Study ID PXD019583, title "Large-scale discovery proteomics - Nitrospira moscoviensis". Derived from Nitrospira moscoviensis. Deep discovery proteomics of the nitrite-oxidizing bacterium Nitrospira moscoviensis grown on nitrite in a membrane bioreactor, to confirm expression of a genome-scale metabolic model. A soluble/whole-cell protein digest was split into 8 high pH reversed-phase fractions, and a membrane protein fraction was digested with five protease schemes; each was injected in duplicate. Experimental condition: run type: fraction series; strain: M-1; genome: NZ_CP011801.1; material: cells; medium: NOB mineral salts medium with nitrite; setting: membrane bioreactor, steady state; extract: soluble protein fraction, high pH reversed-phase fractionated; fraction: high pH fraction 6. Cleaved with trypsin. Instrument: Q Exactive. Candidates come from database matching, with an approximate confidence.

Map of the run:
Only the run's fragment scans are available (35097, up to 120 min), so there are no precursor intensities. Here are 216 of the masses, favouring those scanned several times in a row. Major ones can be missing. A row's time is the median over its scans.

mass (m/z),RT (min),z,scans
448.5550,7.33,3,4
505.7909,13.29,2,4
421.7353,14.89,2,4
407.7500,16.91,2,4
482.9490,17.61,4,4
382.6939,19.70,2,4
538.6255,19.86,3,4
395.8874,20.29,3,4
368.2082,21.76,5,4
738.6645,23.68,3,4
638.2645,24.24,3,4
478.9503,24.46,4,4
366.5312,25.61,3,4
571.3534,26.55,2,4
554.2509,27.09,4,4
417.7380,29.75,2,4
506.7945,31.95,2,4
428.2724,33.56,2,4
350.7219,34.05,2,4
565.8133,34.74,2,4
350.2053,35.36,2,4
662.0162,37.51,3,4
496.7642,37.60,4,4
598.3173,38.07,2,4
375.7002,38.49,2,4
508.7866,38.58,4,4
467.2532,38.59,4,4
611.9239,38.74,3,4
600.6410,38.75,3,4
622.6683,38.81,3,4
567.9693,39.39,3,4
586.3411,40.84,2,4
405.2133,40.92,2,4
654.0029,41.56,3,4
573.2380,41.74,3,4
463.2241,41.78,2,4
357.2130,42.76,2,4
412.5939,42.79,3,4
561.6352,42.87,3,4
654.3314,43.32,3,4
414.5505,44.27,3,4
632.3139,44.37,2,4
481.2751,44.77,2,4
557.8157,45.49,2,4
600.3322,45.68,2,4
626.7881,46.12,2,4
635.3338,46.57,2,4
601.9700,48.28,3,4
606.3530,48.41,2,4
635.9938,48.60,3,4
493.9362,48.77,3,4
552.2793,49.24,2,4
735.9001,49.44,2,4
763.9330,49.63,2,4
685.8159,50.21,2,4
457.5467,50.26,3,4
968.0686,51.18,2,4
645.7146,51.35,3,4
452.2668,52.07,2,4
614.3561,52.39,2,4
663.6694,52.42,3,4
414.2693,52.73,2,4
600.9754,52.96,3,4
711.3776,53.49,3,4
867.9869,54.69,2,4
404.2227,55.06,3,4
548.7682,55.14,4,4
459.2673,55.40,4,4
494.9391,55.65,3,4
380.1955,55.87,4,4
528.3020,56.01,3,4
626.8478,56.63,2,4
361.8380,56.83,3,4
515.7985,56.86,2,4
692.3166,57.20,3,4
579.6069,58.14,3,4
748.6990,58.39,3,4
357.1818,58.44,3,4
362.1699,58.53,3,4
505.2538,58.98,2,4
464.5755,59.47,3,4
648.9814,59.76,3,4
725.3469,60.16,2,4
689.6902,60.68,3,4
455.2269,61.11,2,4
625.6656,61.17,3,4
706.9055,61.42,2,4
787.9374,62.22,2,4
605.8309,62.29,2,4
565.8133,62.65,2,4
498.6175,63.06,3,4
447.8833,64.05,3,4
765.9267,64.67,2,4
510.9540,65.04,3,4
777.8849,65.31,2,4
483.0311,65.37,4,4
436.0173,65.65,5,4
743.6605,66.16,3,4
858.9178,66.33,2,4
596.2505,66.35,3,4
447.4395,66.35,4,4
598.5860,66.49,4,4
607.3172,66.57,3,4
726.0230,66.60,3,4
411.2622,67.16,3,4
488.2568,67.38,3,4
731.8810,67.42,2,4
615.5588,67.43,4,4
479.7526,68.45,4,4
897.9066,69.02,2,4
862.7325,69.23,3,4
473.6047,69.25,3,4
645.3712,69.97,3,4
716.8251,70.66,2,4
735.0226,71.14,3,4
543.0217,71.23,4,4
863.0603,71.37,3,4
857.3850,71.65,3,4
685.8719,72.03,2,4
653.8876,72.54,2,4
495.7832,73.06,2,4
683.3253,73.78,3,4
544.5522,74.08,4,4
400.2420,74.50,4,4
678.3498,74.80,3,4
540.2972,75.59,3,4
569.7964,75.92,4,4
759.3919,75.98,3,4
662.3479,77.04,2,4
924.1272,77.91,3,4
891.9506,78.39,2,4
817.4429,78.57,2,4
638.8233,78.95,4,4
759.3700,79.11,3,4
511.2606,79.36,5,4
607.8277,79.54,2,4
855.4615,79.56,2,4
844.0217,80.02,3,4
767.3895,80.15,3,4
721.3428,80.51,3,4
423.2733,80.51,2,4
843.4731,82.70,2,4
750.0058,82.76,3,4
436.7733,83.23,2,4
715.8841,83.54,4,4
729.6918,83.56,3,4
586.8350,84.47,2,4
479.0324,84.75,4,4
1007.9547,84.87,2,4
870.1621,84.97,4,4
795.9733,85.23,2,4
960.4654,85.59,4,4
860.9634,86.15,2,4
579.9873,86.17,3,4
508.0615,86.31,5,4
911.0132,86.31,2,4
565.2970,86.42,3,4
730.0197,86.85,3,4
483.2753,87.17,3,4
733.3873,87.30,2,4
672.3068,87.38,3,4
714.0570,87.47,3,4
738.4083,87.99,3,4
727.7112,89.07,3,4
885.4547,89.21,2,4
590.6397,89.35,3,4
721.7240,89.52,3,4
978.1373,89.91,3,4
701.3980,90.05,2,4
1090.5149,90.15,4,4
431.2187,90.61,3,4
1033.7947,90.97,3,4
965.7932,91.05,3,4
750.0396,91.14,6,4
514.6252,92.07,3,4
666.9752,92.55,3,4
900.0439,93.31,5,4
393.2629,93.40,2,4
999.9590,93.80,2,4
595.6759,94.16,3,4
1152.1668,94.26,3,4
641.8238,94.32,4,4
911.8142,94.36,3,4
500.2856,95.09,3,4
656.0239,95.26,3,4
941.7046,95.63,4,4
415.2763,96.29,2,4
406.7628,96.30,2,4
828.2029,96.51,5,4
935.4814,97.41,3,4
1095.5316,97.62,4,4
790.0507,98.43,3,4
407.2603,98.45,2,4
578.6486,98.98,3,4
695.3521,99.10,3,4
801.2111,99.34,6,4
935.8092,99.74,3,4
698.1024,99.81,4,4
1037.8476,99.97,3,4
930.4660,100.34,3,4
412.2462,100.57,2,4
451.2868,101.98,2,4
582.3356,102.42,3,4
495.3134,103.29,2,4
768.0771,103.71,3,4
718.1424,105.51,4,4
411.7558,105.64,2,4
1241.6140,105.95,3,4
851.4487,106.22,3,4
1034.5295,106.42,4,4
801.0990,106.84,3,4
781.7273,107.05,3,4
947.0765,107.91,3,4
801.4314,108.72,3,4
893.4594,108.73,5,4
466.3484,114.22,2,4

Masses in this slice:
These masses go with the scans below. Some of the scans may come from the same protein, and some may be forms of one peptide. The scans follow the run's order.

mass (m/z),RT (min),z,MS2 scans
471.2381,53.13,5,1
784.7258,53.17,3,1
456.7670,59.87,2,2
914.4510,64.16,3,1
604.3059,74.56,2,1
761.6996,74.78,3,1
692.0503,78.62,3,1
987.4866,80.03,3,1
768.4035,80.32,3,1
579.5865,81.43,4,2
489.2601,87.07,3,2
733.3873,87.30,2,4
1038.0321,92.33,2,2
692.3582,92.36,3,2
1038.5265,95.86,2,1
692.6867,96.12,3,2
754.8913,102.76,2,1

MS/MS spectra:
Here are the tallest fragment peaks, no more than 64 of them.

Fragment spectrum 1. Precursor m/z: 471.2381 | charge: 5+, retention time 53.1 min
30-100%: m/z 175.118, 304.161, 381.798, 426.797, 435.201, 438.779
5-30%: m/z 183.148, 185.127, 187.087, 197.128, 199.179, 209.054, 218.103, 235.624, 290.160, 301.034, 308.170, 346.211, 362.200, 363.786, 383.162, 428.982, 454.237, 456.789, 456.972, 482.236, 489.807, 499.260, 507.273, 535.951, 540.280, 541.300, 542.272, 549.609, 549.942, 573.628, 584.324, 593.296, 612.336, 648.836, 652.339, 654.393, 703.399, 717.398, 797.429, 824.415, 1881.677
Labelled peaks: 175.12: y1 | 218.10: y3^2 | 290.16: b3-H2O | 304.16: y2 | 308.17: b3 | 435.20: y3 | 542.27: b5 | 549.61: b15^3 | 549.94: b15^3 M+1 | 797.43: b8
Candidate peptides:
  GLHYALAAMHRPQAEASLMER | 90%
From: Lipoprotein LPP20-like domain-containing protein (NITMOv2_3175, A0A0K2GFE9)

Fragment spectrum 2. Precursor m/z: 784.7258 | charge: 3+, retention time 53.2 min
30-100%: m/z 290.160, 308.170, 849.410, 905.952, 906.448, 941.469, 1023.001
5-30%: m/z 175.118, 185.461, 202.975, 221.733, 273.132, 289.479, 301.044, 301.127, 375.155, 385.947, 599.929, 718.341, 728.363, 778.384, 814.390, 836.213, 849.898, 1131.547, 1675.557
Labelled peaks: 175.12: y1 | 273.13: int. HY-CO | 290.16: b3-H2O | 301.13: int. HY | 308.17: b3 | 849.41: y15^2 | 905.95: y16^2 | 906.45: y16^2 M+1 | 941.47: y17^2 | 1023.00: y18^2 | 1131.55: y10
Candidate peptides:
  GLHYALAAMHRPQAEASLMER | 90%
From: Lipoprotein LPP20-like domain-containing protein (NITMOv2_3175, A0A0K2GFE9)

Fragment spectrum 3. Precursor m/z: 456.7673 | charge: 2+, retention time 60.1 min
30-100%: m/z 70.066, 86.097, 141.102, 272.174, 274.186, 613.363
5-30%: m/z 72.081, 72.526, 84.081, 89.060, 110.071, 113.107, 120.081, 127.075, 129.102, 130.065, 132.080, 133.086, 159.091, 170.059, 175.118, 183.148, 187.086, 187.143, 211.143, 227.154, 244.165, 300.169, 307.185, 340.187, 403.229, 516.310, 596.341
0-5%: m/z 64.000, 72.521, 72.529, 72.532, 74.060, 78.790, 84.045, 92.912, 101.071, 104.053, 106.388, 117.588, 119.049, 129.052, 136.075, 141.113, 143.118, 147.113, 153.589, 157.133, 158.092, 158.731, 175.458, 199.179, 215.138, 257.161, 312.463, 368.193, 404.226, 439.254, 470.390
Labelled peaks: 70.07: imm(P) | 72.08: imm(V) | 84.05: imm(E-H2O) | 86.10: imm(L/I) | 158.09: y1-NH3 | 159.09: imm(W) | 175.12: y1 | 183.15: int. PI-CO | 211.14: int. PI | 257.16: y2-NH3 | 272.17: a2 | 274.19: y2 | 300.17: b2 | 307.19: y5^2 | 340.19: int. PIE | 403.23: y3 | 439.25: int. PIEV | 516.31: y4 | 596.34: y5-NH3 | 613.36: y5
Candidate peptides:
  LWPIEVR | 99%
From: Lipoprotein LPP20-like domain-containing protein (NITMOv2_3175, A0A0K2GFE9)

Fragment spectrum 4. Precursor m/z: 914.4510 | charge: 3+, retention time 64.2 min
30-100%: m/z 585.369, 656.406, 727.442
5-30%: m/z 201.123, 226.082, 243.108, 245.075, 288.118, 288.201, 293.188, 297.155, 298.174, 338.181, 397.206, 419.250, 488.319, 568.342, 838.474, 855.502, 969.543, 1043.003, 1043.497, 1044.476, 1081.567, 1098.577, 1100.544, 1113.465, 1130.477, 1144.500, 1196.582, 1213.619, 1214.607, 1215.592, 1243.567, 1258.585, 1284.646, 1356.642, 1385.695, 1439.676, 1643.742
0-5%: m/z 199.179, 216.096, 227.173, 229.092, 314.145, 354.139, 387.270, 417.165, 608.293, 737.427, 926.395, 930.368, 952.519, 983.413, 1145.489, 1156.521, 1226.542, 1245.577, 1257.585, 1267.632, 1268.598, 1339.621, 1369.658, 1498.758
Labelled peaks: 199.18: int. LL-CO | 201.12: b2 | 216.10: int. TN | 227.17: int. LL | 229.09: int. NN | 243.11: int. NQ | 245.08: int. DE | 288.12: int. TAD | 288.20: y2 | 293.19: y5^2 | 297.16: b3-H2O | 298.17: int. PTV | 314.15: int. NQA | 387.27: y3 | 419.25: y8-H2O^2 | 488.32: y4 | 568.34: y5-NH3 | 585.37: y5 | 656.41: y6 | 727.44: y7 | 838.47: y8-NH3 | 855.50: y8 | 926.40: b9 | 952.52: y9-NH3 | 969.54: y9 | 983.41: b10 | 1081.57: y10-NH3 | 1098.58: y10 | 1113.47: b11-NH3 | 1130.48: b11 | 1196.58: y11-NH3 | 1213.62: y11 | 1226.54: b12-NH3 | 1243.57: b12 | 1267.63: y12-NH3 | 1284.65: y12 | 1339.62: b13-NH3 | 1356.64: b13 | 1385.70: y13 | 1439.68: b14-H2O | 1643.74: b16
Candidate peptides:
  VTNNSSGEHGFLLTADENQAAPTVLR | 99%
From: EfeO-type cupredoxin-like domain-containing protein (NITMOv2_4492, A0A0K2GIV1)

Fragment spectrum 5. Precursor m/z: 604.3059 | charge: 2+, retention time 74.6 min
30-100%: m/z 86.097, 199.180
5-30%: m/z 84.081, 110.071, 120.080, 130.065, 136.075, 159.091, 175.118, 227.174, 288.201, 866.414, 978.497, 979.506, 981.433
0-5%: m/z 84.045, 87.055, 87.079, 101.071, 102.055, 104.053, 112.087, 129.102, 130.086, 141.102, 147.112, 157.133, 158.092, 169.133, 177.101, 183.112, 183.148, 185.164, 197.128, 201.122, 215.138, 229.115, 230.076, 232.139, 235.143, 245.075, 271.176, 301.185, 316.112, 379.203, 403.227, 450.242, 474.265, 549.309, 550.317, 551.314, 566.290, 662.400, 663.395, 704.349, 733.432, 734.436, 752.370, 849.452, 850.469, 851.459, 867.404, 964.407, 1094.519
Labelled peaks: 86.10: imm(L/I) | 87.06: imm(N) | 112.09: imm(R-NH3) | 136.08: imm(Y) | 158.09: y1-NH3 | 159.09: imm(W) | 175.12: y1 | 199.18: a2 | 201.12: int. LD-CO | 227.17: b2 | 229.12: int. LD | 230.08: int. DN | 271.18: y2-NH3 | 288.20: y2 | 403.23: y3 | 566.29: y4 | 752.37: y5 | 866.41: y6 | 964.41: y7-NH3 | 981.43: y7 | 1094.52: y8
Candidate peptides:
  ILDNWYDLR | 99%
From: Lipoprotein LPP20-like domain-containing protein (NITMOv2_3175, A0A0K2GFE9)

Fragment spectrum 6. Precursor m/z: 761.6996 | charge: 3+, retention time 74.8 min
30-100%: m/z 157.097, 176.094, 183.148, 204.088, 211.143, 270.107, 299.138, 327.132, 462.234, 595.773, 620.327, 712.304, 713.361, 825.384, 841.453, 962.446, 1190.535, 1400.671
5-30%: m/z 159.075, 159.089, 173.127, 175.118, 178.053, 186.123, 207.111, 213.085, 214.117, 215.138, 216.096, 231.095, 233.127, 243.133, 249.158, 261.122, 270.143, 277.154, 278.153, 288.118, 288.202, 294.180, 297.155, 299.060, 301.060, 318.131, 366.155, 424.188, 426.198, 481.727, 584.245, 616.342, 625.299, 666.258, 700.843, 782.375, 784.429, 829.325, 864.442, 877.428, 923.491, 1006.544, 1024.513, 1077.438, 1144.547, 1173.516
Labelled peaks: 157.10: b2 | 186.12: a3 | 214.12: b3 | 270.11: int. GTE-H2O | 288.12: int. GTE | 297.16: b4-H2O | 366.16: int. PMH | 426.20: b5-H2O | 481.73: y7^2 | 584.25: y4 | 595.77: y9^2 | 700.84: y11^2 | 712.30: y5 | 782.38: y12^2 | 825.38: y6 | 962.45: y7 | 1173.52: y9-NH3 | 1190.54: y9 | 1400.67: y11
Candidate peptides:
  GVGTEIYYPLPMHLQNC[Carbamidomethyl]YK | 99%
From: Pleiotropic regulatory protein (degT, A0A0K2GGR5)

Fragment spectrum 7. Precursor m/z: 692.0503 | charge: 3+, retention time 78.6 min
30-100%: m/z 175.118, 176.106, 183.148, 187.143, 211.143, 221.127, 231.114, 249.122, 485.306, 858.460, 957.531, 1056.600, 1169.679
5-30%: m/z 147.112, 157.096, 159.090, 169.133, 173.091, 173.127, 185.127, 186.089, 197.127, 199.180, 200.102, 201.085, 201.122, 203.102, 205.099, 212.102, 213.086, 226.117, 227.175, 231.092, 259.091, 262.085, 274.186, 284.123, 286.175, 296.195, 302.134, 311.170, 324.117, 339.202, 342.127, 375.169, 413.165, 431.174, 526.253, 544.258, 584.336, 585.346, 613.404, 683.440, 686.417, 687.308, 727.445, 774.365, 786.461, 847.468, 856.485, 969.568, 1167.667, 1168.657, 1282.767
Labelled peaks: 147.11: y1 | 221.13: a2 | 226.12: int. PGA | 231.11: b2-H2O | 249.12: b2 | 284.12: int. ETA-H2O | 286.18: int. TAL | 302.13: int. ETA | 339.20: int. PGAL | 431.17: int. EETA | 485.31: y5 | 585.35: y11^2 | 613.40: y6 | 727.45: y7 | 774.37: b7-H2O | 856.49: y8 | 969.57: y9 | 1056.60: y10 | 1169.68: y11 | 1282.77: y12
Candidate peptides:
  FTEETALILSLENKPGALK | 99%
From: ACT domain-containing protein (NITMOv2_2302, A0A0K2GCP3)

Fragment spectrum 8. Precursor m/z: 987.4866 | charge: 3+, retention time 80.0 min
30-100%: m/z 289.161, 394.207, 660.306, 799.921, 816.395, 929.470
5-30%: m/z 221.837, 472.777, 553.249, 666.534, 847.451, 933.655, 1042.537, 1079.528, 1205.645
Labelled peaks: 289.16: y2 | 394.21: int. PPAQ | 660.31: y6 | 799.92: y15^2 | 816.40: y8 | 929.47: y9 | 1205.65: y11
Candidate peptides:
  AKPGWVEGTSADYPPAQYLIGVGQADNR | 60%
From: Lipoprotein LPP20-like domain-containing protein (NITMOv2_3175, A0A0K2GFE9), if the peptide is right

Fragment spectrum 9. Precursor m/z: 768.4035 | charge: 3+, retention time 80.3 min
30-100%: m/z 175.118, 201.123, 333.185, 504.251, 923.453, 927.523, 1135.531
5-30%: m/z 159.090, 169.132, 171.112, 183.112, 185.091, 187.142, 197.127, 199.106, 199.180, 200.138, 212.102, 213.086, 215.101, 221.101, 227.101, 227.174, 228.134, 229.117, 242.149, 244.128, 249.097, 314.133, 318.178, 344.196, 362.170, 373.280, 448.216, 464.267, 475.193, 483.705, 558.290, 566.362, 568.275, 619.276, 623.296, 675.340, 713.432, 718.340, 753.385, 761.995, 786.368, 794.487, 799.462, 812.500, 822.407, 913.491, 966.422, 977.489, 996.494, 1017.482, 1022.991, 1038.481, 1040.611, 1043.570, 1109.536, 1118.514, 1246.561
Labelled peaks: 169.13: int. PV-CO | 171.11: b2 | 175.12: y1 | 185.09: int. PD-CO | 197.13: int. PV | 200.14: int. AK | 201.12: int. DI-CO | 213.09: int. PD | 215.10: int. VD | 228.13: int. NL | 229.12: int. DI | 242.15: b3 | 314.13: int. PDT | 333.19: y3 | 344.20: int. PVF | 362.17: int. FVD | 448.22: y4 | 464.27: b9^2 | 558.29: int. PVFVD | 566.36: b6 | 568.28: y10^2 | 623.30: y11-H2O^2 | 675.34: y6 | 713.43: b7 | 794.49: b8-H2O | 812.50: b8 | 822.41: y7 | 923.45: y8 | 927.52: b9 | 977.49: b18-NH3^2 | 1038.48: y9 | 1040.61: b10 | 1118.51: y10-NH3 | 1135.53: y10 | 1246.56: y11-NH3
Candidate peptides:
  LGAKPVFVDIQPDTFNLDSAR | 99%
From: Pleiotropic regulatory protein (degT, A0A0K2GGR5)

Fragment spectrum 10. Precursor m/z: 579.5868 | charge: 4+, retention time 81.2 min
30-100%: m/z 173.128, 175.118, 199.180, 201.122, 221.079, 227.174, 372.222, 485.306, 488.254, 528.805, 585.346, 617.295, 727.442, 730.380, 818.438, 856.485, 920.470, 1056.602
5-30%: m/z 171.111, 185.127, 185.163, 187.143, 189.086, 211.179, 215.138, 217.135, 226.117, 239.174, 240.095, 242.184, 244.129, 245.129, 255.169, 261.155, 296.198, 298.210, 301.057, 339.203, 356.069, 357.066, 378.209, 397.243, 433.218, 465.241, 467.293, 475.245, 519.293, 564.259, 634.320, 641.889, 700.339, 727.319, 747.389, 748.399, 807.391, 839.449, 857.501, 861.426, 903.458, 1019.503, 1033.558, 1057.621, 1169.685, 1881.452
Compared with scan 7, the neutral mass is about 241.19 Da heavier. Shared peaks include scan 7's y5, y7, y8, y10, y11 and y11^2.
Labelled peaks: 226.12: int. PGA | 242.18: b2 | 298.21: int. ALI | 339.20: int. PGAL | 485.31: y5 | 519.29: y19^4 | 528.81: y10^2 | 585.35: y11^2 | 641.89: y12^2 | 727.44: y7 | 730.38: b6-H2O | 856.49: y8 | 920.47: b8 | 1033.56: b9 | 1056.60: y10 | 1169.69: y11
Candidate peptides:
  IKFTEETALILSLENKPGALK | 90%
From: ACT domain-containing protein (NITMOv2_2302, A0A0K2GCP3)
Likely interfering peptide: RFEMYNDTVLGFNK/3 at m/z 578.61, with 261.16: y2 | 433.22: b3 | 465.24: y4 | 564.26: b4 | 727.32: b5

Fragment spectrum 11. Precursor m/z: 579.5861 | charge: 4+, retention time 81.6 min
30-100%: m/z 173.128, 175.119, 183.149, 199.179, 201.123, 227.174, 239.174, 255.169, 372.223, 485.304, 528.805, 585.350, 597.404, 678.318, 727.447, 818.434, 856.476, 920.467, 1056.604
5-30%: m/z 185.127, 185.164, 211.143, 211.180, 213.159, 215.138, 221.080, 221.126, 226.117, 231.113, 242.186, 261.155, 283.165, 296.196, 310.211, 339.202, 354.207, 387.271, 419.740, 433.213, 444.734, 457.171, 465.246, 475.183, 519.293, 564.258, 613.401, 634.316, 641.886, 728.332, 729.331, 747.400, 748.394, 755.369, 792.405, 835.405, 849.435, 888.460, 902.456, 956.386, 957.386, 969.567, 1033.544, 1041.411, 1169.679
The same precursor as scan 10 and at about the same time. The peaks in common include that scan's y7, y8, y10, y10^2, y11, y11^2, y12^2 and y19^4.
Labelled peaks: 226.12: int. PGA | 242.19: b2 | 339.20: int. PGAL | 372.22: b3-NH3 | 419.74: y8-H2O^2 | 485.30: y5 | 519.29: y19^4 | 528.81: y10^2 | 585.35: y11^2 | 613.40: y6 | 641.89: y12^2 | 727.45: y7 | 748.39: b6 | 849.44: b7 | 856.48: y8 | 902.46: b8-H2O | 920.47: b8 | 969.57: y9 | 1033.54: b9 | 1056.60: y10 | 1169.68: y11
Candidate peptides:
  IKFTEETALILSLENKPGALK | 99%
From: ACT domain-containing protein (NITMOv2_2302, A0A0K2GCP3)

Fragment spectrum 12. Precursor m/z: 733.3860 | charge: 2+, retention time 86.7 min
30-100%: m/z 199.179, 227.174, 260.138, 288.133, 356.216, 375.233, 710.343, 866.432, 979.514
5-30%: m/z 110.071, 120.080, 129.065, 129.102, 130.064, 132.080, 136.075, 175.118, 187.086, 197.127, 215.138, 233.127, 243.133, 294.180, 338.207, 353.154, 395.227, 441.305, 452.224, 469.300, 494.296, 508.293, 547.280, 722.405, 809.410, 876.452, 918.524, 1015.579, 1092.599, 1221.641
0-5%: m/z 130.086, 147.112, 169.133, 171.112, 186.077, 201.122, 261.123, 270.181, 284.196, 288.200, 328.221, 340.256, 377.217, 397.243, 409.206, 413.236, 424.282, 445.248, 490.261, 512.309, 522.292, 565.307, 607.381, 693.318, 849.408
Labelled peaks: 120.08: imm(F) | 129.10: y1-H2O | 130.09: y1-NH3 | 136.08: imm(Y) | 147.11: y1 | 260.14: a2 | 288.13: b2 | 294.18: y2 | 395.23: int. PPVT | 397.24: int. PVTV | 409.21: y3 | 494.30: int. PPVTV | 508.29: y9^2 | 522.29: y4 | 607.38: int. PPVTVI | 722.41: y6 | 918.52: y8 | 1015.58: y9
Candidate peptides:
  TWYPPVTVIDFK | 99%
From: EfeO-type cupredoxin-like domain-containing protein (NITMOv2_4492, A0A0K2GIV1)

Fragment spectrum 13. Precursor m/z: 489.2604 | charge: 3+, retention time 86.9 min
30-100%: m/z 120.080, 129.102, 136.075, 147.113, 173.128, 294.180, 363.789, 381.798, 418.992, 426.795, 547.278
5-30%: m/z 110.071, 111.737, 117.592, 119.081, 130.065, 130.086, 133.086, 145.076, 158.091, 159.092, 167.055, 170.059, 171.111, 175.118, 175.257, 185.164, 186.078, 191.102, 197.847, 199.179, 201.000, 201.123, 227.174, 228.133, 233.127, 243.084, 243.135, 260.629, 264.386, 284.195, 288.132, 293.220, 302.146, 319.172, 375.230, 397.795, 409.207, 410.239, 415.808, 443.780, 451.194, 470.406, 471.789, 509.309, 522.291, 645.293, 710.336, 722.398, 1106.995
Same neutral mass as scan 12, at another charge and at about the same time. Shared peaks include scan 12's b2, y1, y2, y3, y4 and y6.
Labelled peaks: 120.08: imm(F) | 129.10: y1-H2O | 130.09: y1-NH3 | 136.08: imm(Y) | 147.11: y1 | 159.09: imm(W) | 288.13: b2 | 294.18: y2 | 409.21: y3 | 451.19: b3 | 522.29: y4 | 645.29: b5 | 722.40: y6
Candidate peptides:
  TWYPPVTVIDFK | 99%
From: EfeO-type cupredoxin-like domain-containing protein (NITMOv2_4492, A0A0K2GIV1)

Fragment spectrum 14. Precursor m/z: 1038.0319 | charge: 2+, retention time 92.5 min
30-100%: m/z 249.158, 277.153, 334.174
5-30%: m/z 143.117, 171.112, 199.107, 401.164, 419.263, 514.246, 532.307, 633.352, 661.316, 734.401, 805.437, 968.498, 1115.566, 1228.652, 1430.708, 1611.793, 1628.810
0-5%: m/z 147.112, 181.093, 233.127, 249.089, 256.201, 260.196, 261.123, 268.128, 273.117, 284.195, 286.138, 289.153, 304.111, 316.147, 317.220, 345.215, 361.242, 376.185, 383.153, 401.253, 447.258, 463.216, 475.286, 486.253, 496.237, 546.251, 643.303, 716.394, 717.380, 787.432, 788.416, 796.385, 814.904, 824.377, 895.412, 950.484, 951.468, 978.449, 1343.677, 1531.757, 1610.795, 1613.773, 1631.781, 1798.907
Labelled peaks: 143.12: int. IG-CO | 147.11: y1 | 171.11: int. IG | 199.11: int. PT | 249.16: a2 | 260.20: y2 | 268.13: int. PTS-H2O | 273.12: int. TGN | 277.15: b2 | 284.20: int. IGI | 286.14: int. PTS | 304.11: int. TSD | 316.15: int. SDL | 334.17: b3 | 361.24: y3 | 376.19: int. DLF | 401.16: int. PTSD | 419.26: a4 | 447.26: b4 | 463.22: int. SDLF | 475.29: y4 | 514.25: int. PTSDL | 532.31: y5 | 633.35: y6 | 661.32: int. PTSDLF | 716.39: y7-H2O | 717.38: y7-NH3 | 734.40: y7 | 787.43: y8-H2O | 788.42: y8-NH3 | 805.44: y8 | 814.90: y15^2 | 950.48: y9-H2O | 951.47: y9-NH3 | 968.50: y9 | 1115.57: y10 | 1228.65: y11 | 1343.68: y12 | 1430.71: y13 | 1531.76: y14 | 1610.80: y15-H2O | 1611.79: y15-NH3 | 1628.81: y15 | 1798.91: y17
Candidate peptides:
  YIGIPTSDLFYATTGNTLK | 99%
From: EfeO-type cupredoxin-like domain-containing protein (NITMOv2_4492, A0A0K2GIV1)

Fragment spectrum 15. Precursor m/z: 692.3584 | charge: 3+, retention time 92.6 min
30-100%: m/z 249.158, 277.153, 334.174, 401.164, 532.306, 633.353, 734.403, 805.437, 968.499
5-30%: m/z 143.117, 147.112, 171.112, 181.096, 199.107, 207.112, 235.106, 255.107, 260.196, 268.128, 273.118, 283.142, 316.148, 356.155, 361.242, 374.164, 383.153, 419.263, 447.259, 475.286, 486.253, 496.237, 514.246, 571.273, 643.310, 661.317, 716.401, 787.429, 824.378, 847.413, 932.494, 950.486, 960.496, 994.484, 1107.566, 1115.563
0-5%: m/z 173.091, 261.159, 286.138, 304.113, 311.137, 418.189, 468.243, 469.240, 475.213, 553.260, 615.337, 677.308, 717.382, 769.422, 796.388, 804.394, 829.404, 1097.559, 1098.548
The same neutral mass as scan 14, in a different charge state and at about the same time. Recurring here: that scan's y3, y4, y5, y6, y7, y8, y9 and y10.
Labelled peaks: 143.12: int. IG-CO | 147.11: y1 | 171.11: int. IG | 173.09: int. AT | 181.10: int. PT-H2O | 199.11: int. PT | 207.11: int. YA-CO | 235.11: int. YA | 249.16: a2 | 255.11: int. TGN-H2O | 260.20: y2 | 261.16: int. LF | 268.13: int. PTS-H2O | 273.12: int. TGN | 277.15: b2 | 283.14: int. FY-CO | 286.14: int. PTS | 304.11: int. TSD | 311.14: int. FY | 316.15: int. SDL | 334.17: b3 | 361.24: y3 | 374.16: int. TTGN | 401.16: int. PTSD | 419.26: a4 | 447.26: b4 | 475.29: y4 | 514.25: int. PTSDL | 532.31: y5 | 615.34: y6-H2O | 633.35: y6 | 661.32: int. PTSDLF | 734.40: y7 | 787.43: y8-H2O | 805.44: y8 | 829.40: b8-H2O | 847.41: b8 | 950.49: y9-H2O | 960.50: b9 | 968.50: y9 | 1097.56: y10-H2O | 1098.55: y10-NH3 | 1107.57: b10 | 1115.56: y10
Candidate peptides:
  YIGIPTSDLFYATTGNTLK | 99%
From: EfeO-type cupredoxin-like domain-containing protein (NITMOv2_4492, A0A0K2GIV1)

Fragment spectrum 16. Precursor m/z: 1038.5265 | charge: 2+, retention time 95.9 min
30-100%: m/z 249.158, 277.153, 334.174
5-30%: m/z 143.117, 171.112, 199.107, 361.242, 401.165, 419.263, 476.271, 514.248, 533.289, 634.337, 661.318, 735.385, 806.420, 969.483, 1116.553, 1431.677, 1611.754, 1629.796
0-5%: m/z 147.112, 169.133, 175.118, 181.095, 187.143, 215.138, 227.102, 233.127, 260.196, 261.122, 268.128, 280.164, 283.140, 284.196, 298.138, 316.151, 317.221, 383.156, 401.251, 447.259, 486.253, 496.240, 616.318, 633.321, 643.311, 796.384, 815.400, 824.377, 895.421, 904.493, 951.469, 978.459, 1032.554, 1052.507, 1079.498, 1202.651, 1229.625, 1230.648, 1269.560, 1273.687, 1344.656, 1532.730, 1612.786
Against scan 15, this peptide measures about 0.99 Da heavier. Recurring here: that scan's b2, b3, b4, y1, y2 and y3. Moved by the same mass: that scan's y4 to 476.27, y5 to 533.29, y6 to 634.34, y7 to 735.39, y8 to 806.42.
Labelled peaks: 143.12: int. IG-CO | 147.11: y1 | 171.11: int. IG | 181.10: int. PT-H2O | 187.14: int. TL-CO | 199.11: int. PT | 215.14: int. TL | 249.16: a2 | 260.20: y2 | 277.15: b2 | 284.20: int. IGI | 298.14: int. SDL-H2O | 316.15: int. SDL | 334.17: b3 | 361.24: y3 | 401.17: int. PTSD | 419.26: a4 | 447.26: b4 | 476.27: y4 | 514.25: int. PTSDL | 533.29: y5 | 634.34: y6 | 661.32: int. PTSDLF | 735.39: y7 | 806.42: y8 | 815.40: y15^2 | 951.47: y9-H2O | 969.48: y9 | 1116.55: y10 | 1229.63: y11 | 1344.66: y12 | 1431.68: y13 | 1532.73: y14 | 1629.80: y15
Candidate peptides:
  YIGIPTSDLFYATTGN[Deamidated]TLK | 99%
From: EfeO-type cupredoxin-like domain-containing protein (NITMOv2_4492, A0A0K2GIV1)

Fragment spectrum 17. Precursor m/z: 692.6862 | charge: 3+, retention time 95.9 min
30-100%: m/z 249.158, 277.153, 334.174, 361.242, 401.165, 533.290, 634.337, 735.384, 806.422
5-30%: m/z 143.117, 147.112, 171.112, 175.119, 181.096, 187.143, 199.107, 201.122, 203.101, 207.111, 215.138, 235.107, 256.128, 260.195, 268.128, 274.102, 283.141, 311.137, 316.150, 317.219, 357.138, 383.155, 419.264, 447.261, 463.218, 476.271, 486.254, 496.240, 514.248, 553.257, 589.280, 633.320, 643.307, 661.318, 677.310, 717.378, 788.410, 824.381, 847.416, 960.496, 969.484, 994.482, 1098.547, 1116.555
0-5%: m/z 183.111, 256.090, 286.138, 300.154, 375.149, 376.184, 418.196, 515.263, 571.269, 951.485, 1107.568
The same neutral mass as scan 16, at another charge and at about the same time. The peaks in common include scan 16's y3, y4, y5, y6, y7, y8, y9 and y10.
Labelled peaks: 143.12: int. IG-CO | 147.11: y1 | 171.11: int. IG | 181.10: int. PT-H2O | 187.14: int. TL-CO | 199.11: int. PT | 203.10: int. TT | 207.11: int. YA-CO | 215.14: int. TL | 235.11: int. YA | 249.16: a2 | 256.09: int. TGN[Deamidated]-H2O | 260.20: y2 | 268.13: int. PTS-H2O | 274.10: int. TGN[Deamidated] | 277.15: b2 | 283.14: int. FY-CO | 286.14: int. PTS | 311.14: int. FY | 316.15: int. SDL | 334.17: b3 | 361.24: y3 | 375.15: int. TTGN[Deamidated] | 376.18: int. DLF | 401.17: int. PTSD | 419.26: a4 | 447.26: b4 | 463.22: int. SDLF | 476.27: y4 | 514.25: int. PTSDL | 533.29: y5 | 634.34: y6 | 661.32: int. PTSDLF | 717.38: y7-H2O | 735.38: y7 | 788.41: y8-H2O | 806.42: y8 | 847.42: b8 | 960.50: b9 | 969.48: y9 | 1098.55: y10-H2O | 1107.57: b10 | 1116.56: y10
Candidate peptides:
  YIGIPTSDLFYATTGN[Deamidated]TLK | 99%
From: EfeO-type cupredoxin-like domain-containing protein (NITMOv2_4492, A0A0K2GIV1)

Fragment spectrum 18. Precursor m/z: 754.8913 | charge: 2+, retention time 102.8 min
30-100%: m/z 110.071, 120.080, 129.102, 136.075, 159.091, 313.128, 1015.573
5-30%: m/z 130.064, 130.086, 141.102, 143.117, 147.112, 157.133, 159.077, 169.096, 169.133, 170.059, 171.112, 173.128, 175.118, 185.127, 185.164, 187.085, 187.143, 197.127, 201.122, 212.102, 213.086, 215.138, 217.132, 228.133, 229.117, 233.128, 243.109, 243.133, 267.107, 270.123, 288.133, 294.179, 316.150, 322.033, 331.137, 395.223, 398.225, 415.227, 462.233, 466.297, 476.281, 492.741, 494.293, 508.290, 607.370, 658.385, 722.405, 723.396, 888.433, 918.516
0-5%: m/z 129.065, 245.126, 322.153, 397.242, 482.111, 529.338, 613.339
Against scan 13, the neutral mass is about 43.01 Da heavier. Recurring here: that scan's y1, y2 and y6. Moved by the same mass: that scan's b2 to 331.14.
Labelled peaks: 120.08: imm(F) | 129.10: y1-H2O | 130.09: y1-NH3 | 136.08: imm(Y) | 147.11: y1 | 159.09: imm(W) | 169.13: int. PV-CO | 173.13: int. VT-CO | 197.13: int. PV | 201.12: int. VT | 229.12: int. ID | 294.18: y2 | 313.13: b2-H2O | 331.14: b2 | 395.22: int. PPVT | 397.24: int. PVTV | 494.29: int. PPVTV | 508.29: y9^2 | 722.41: y6 | 918.52: y8 | 1015.57: y9
Candidate peptides:
  [Carbamyl]-TWYPPVTVIDFK | 90%
From: EfeO-type cupredoxin-like domain-containing protein (NITMOv2_4492, A0A0K2GIV1)

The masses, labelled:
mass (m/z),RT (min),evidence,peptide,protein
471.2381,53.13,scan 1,GLHYALAAMHRPQAEASLMER,Lipoprotein LPP20-like domain-containing protein (A0A0K2GFE9)
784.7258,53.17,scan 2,GLHYALAAMHRPQAEASLMER,Lipoprotein LPP20-like domain-containing protein (A0A0K2GFE9)
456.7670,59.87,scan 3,LWPIEVR,Lipoprotein LPP20-like domain-containing protein (A0A0K2GFE9)
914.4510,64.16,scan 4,VTNNSSGEHGFLLTADENQAAPTVLR,EfeO-type cupredoxin-like domain-containing protein (A0A0K2GIV1)
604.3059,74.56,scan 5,ILDNWYDLR,Lipoprotein LPP20-like domain-containing protein (A0A0K2GFE9)
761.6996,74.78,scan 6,GVGTEIYYPLPMHLQNC[Carbamidomethyl]YK,degT
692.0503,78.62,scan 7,FTEETALILSLENKPGALK,ACT domain-containing protein (A0A0K2GCP3)
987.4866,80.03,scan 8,AKPGWVEGTSADYPPAQYLIGVGQADNR (uncertain),"Lipoprotein LPP20-like domain-containing protein (A0A0K2GFE9), if the peptide is right"
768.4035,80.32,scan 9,LGAKPVFVDIQPDTFNLDSAR,degT
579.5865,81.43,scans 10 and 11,IKFTEETALILSLENKPGALK,ACT domain-containing protein (A0A0K2GCP3)
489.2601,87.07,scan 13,TWYPPVTVIDFK,EfeO-type cupredoxin-like domain-containing protein (A0A0K2GIV1)
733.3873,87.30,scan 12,TWYPPVTVIDFK,EfeO-type cupredoxin-like domain-containing protein (A0A0K2GIV1)
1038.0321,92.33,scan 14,YIGIPTSDLFYATTGNTLK,EfeO-type cupredoxin-like domain-containing protein (A0A0K2GIV1)
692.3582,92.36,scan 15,YIGIPTSDLFYATTGNTLK,EfeO-type cupredoxin-like domain-containing protein (A0A0K2GIV1)
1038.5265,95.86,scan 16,YIGIPTSDLFYATTGN[Deamidated]TLK,EfeO-type cupredoxin-like domain-containing protein (A0A0K2GIV1)
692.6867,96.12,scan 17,YIGIPTSDLFYATTGN[Deamidated]TLK,EfeO-type cupredoxin-like domain-containing protein (A0A0K2GIV1)
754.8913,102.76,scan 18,[Carbamyl]-TWYPPVTVIDFK,EfeO-type cupredoxin-like domain-containing protein (A0A0K2GIV1)

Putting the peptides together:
- Scans 1, 2, 3 and 5: 3 peptides of Lipoprotein LPP20-like domain-containing protein (NITMOv2_3175, A0A0K2GFE9). These scans cover residues 121-129, 131-151 and 278-284 of its 376 residues. Scan 8 may belong here too.
- Scans 4, 12, 13, 14, 15, 16, 17 and 18: 3 peptides of EfeO-type cupredoxin-like domain-containing protein (NITMOv2_4492, A0A0K2GIV1). These scans cover residues 64-75, 86-111 and 123-141 of its 159 residues.
- Scans 6 and 9: 2 peptides of Pleiotropic regulatory protein (degT, A0A0K2GGR5). These scans cover residues 96-116 and 307-325 of its 372 residues.
- Scans 7, 10 and 11: 2 peptides of ACT domain-containing protein (NITMOv2_2302, A0A0K2GCP3). These scans cover residues 65-85 of its 136 residues.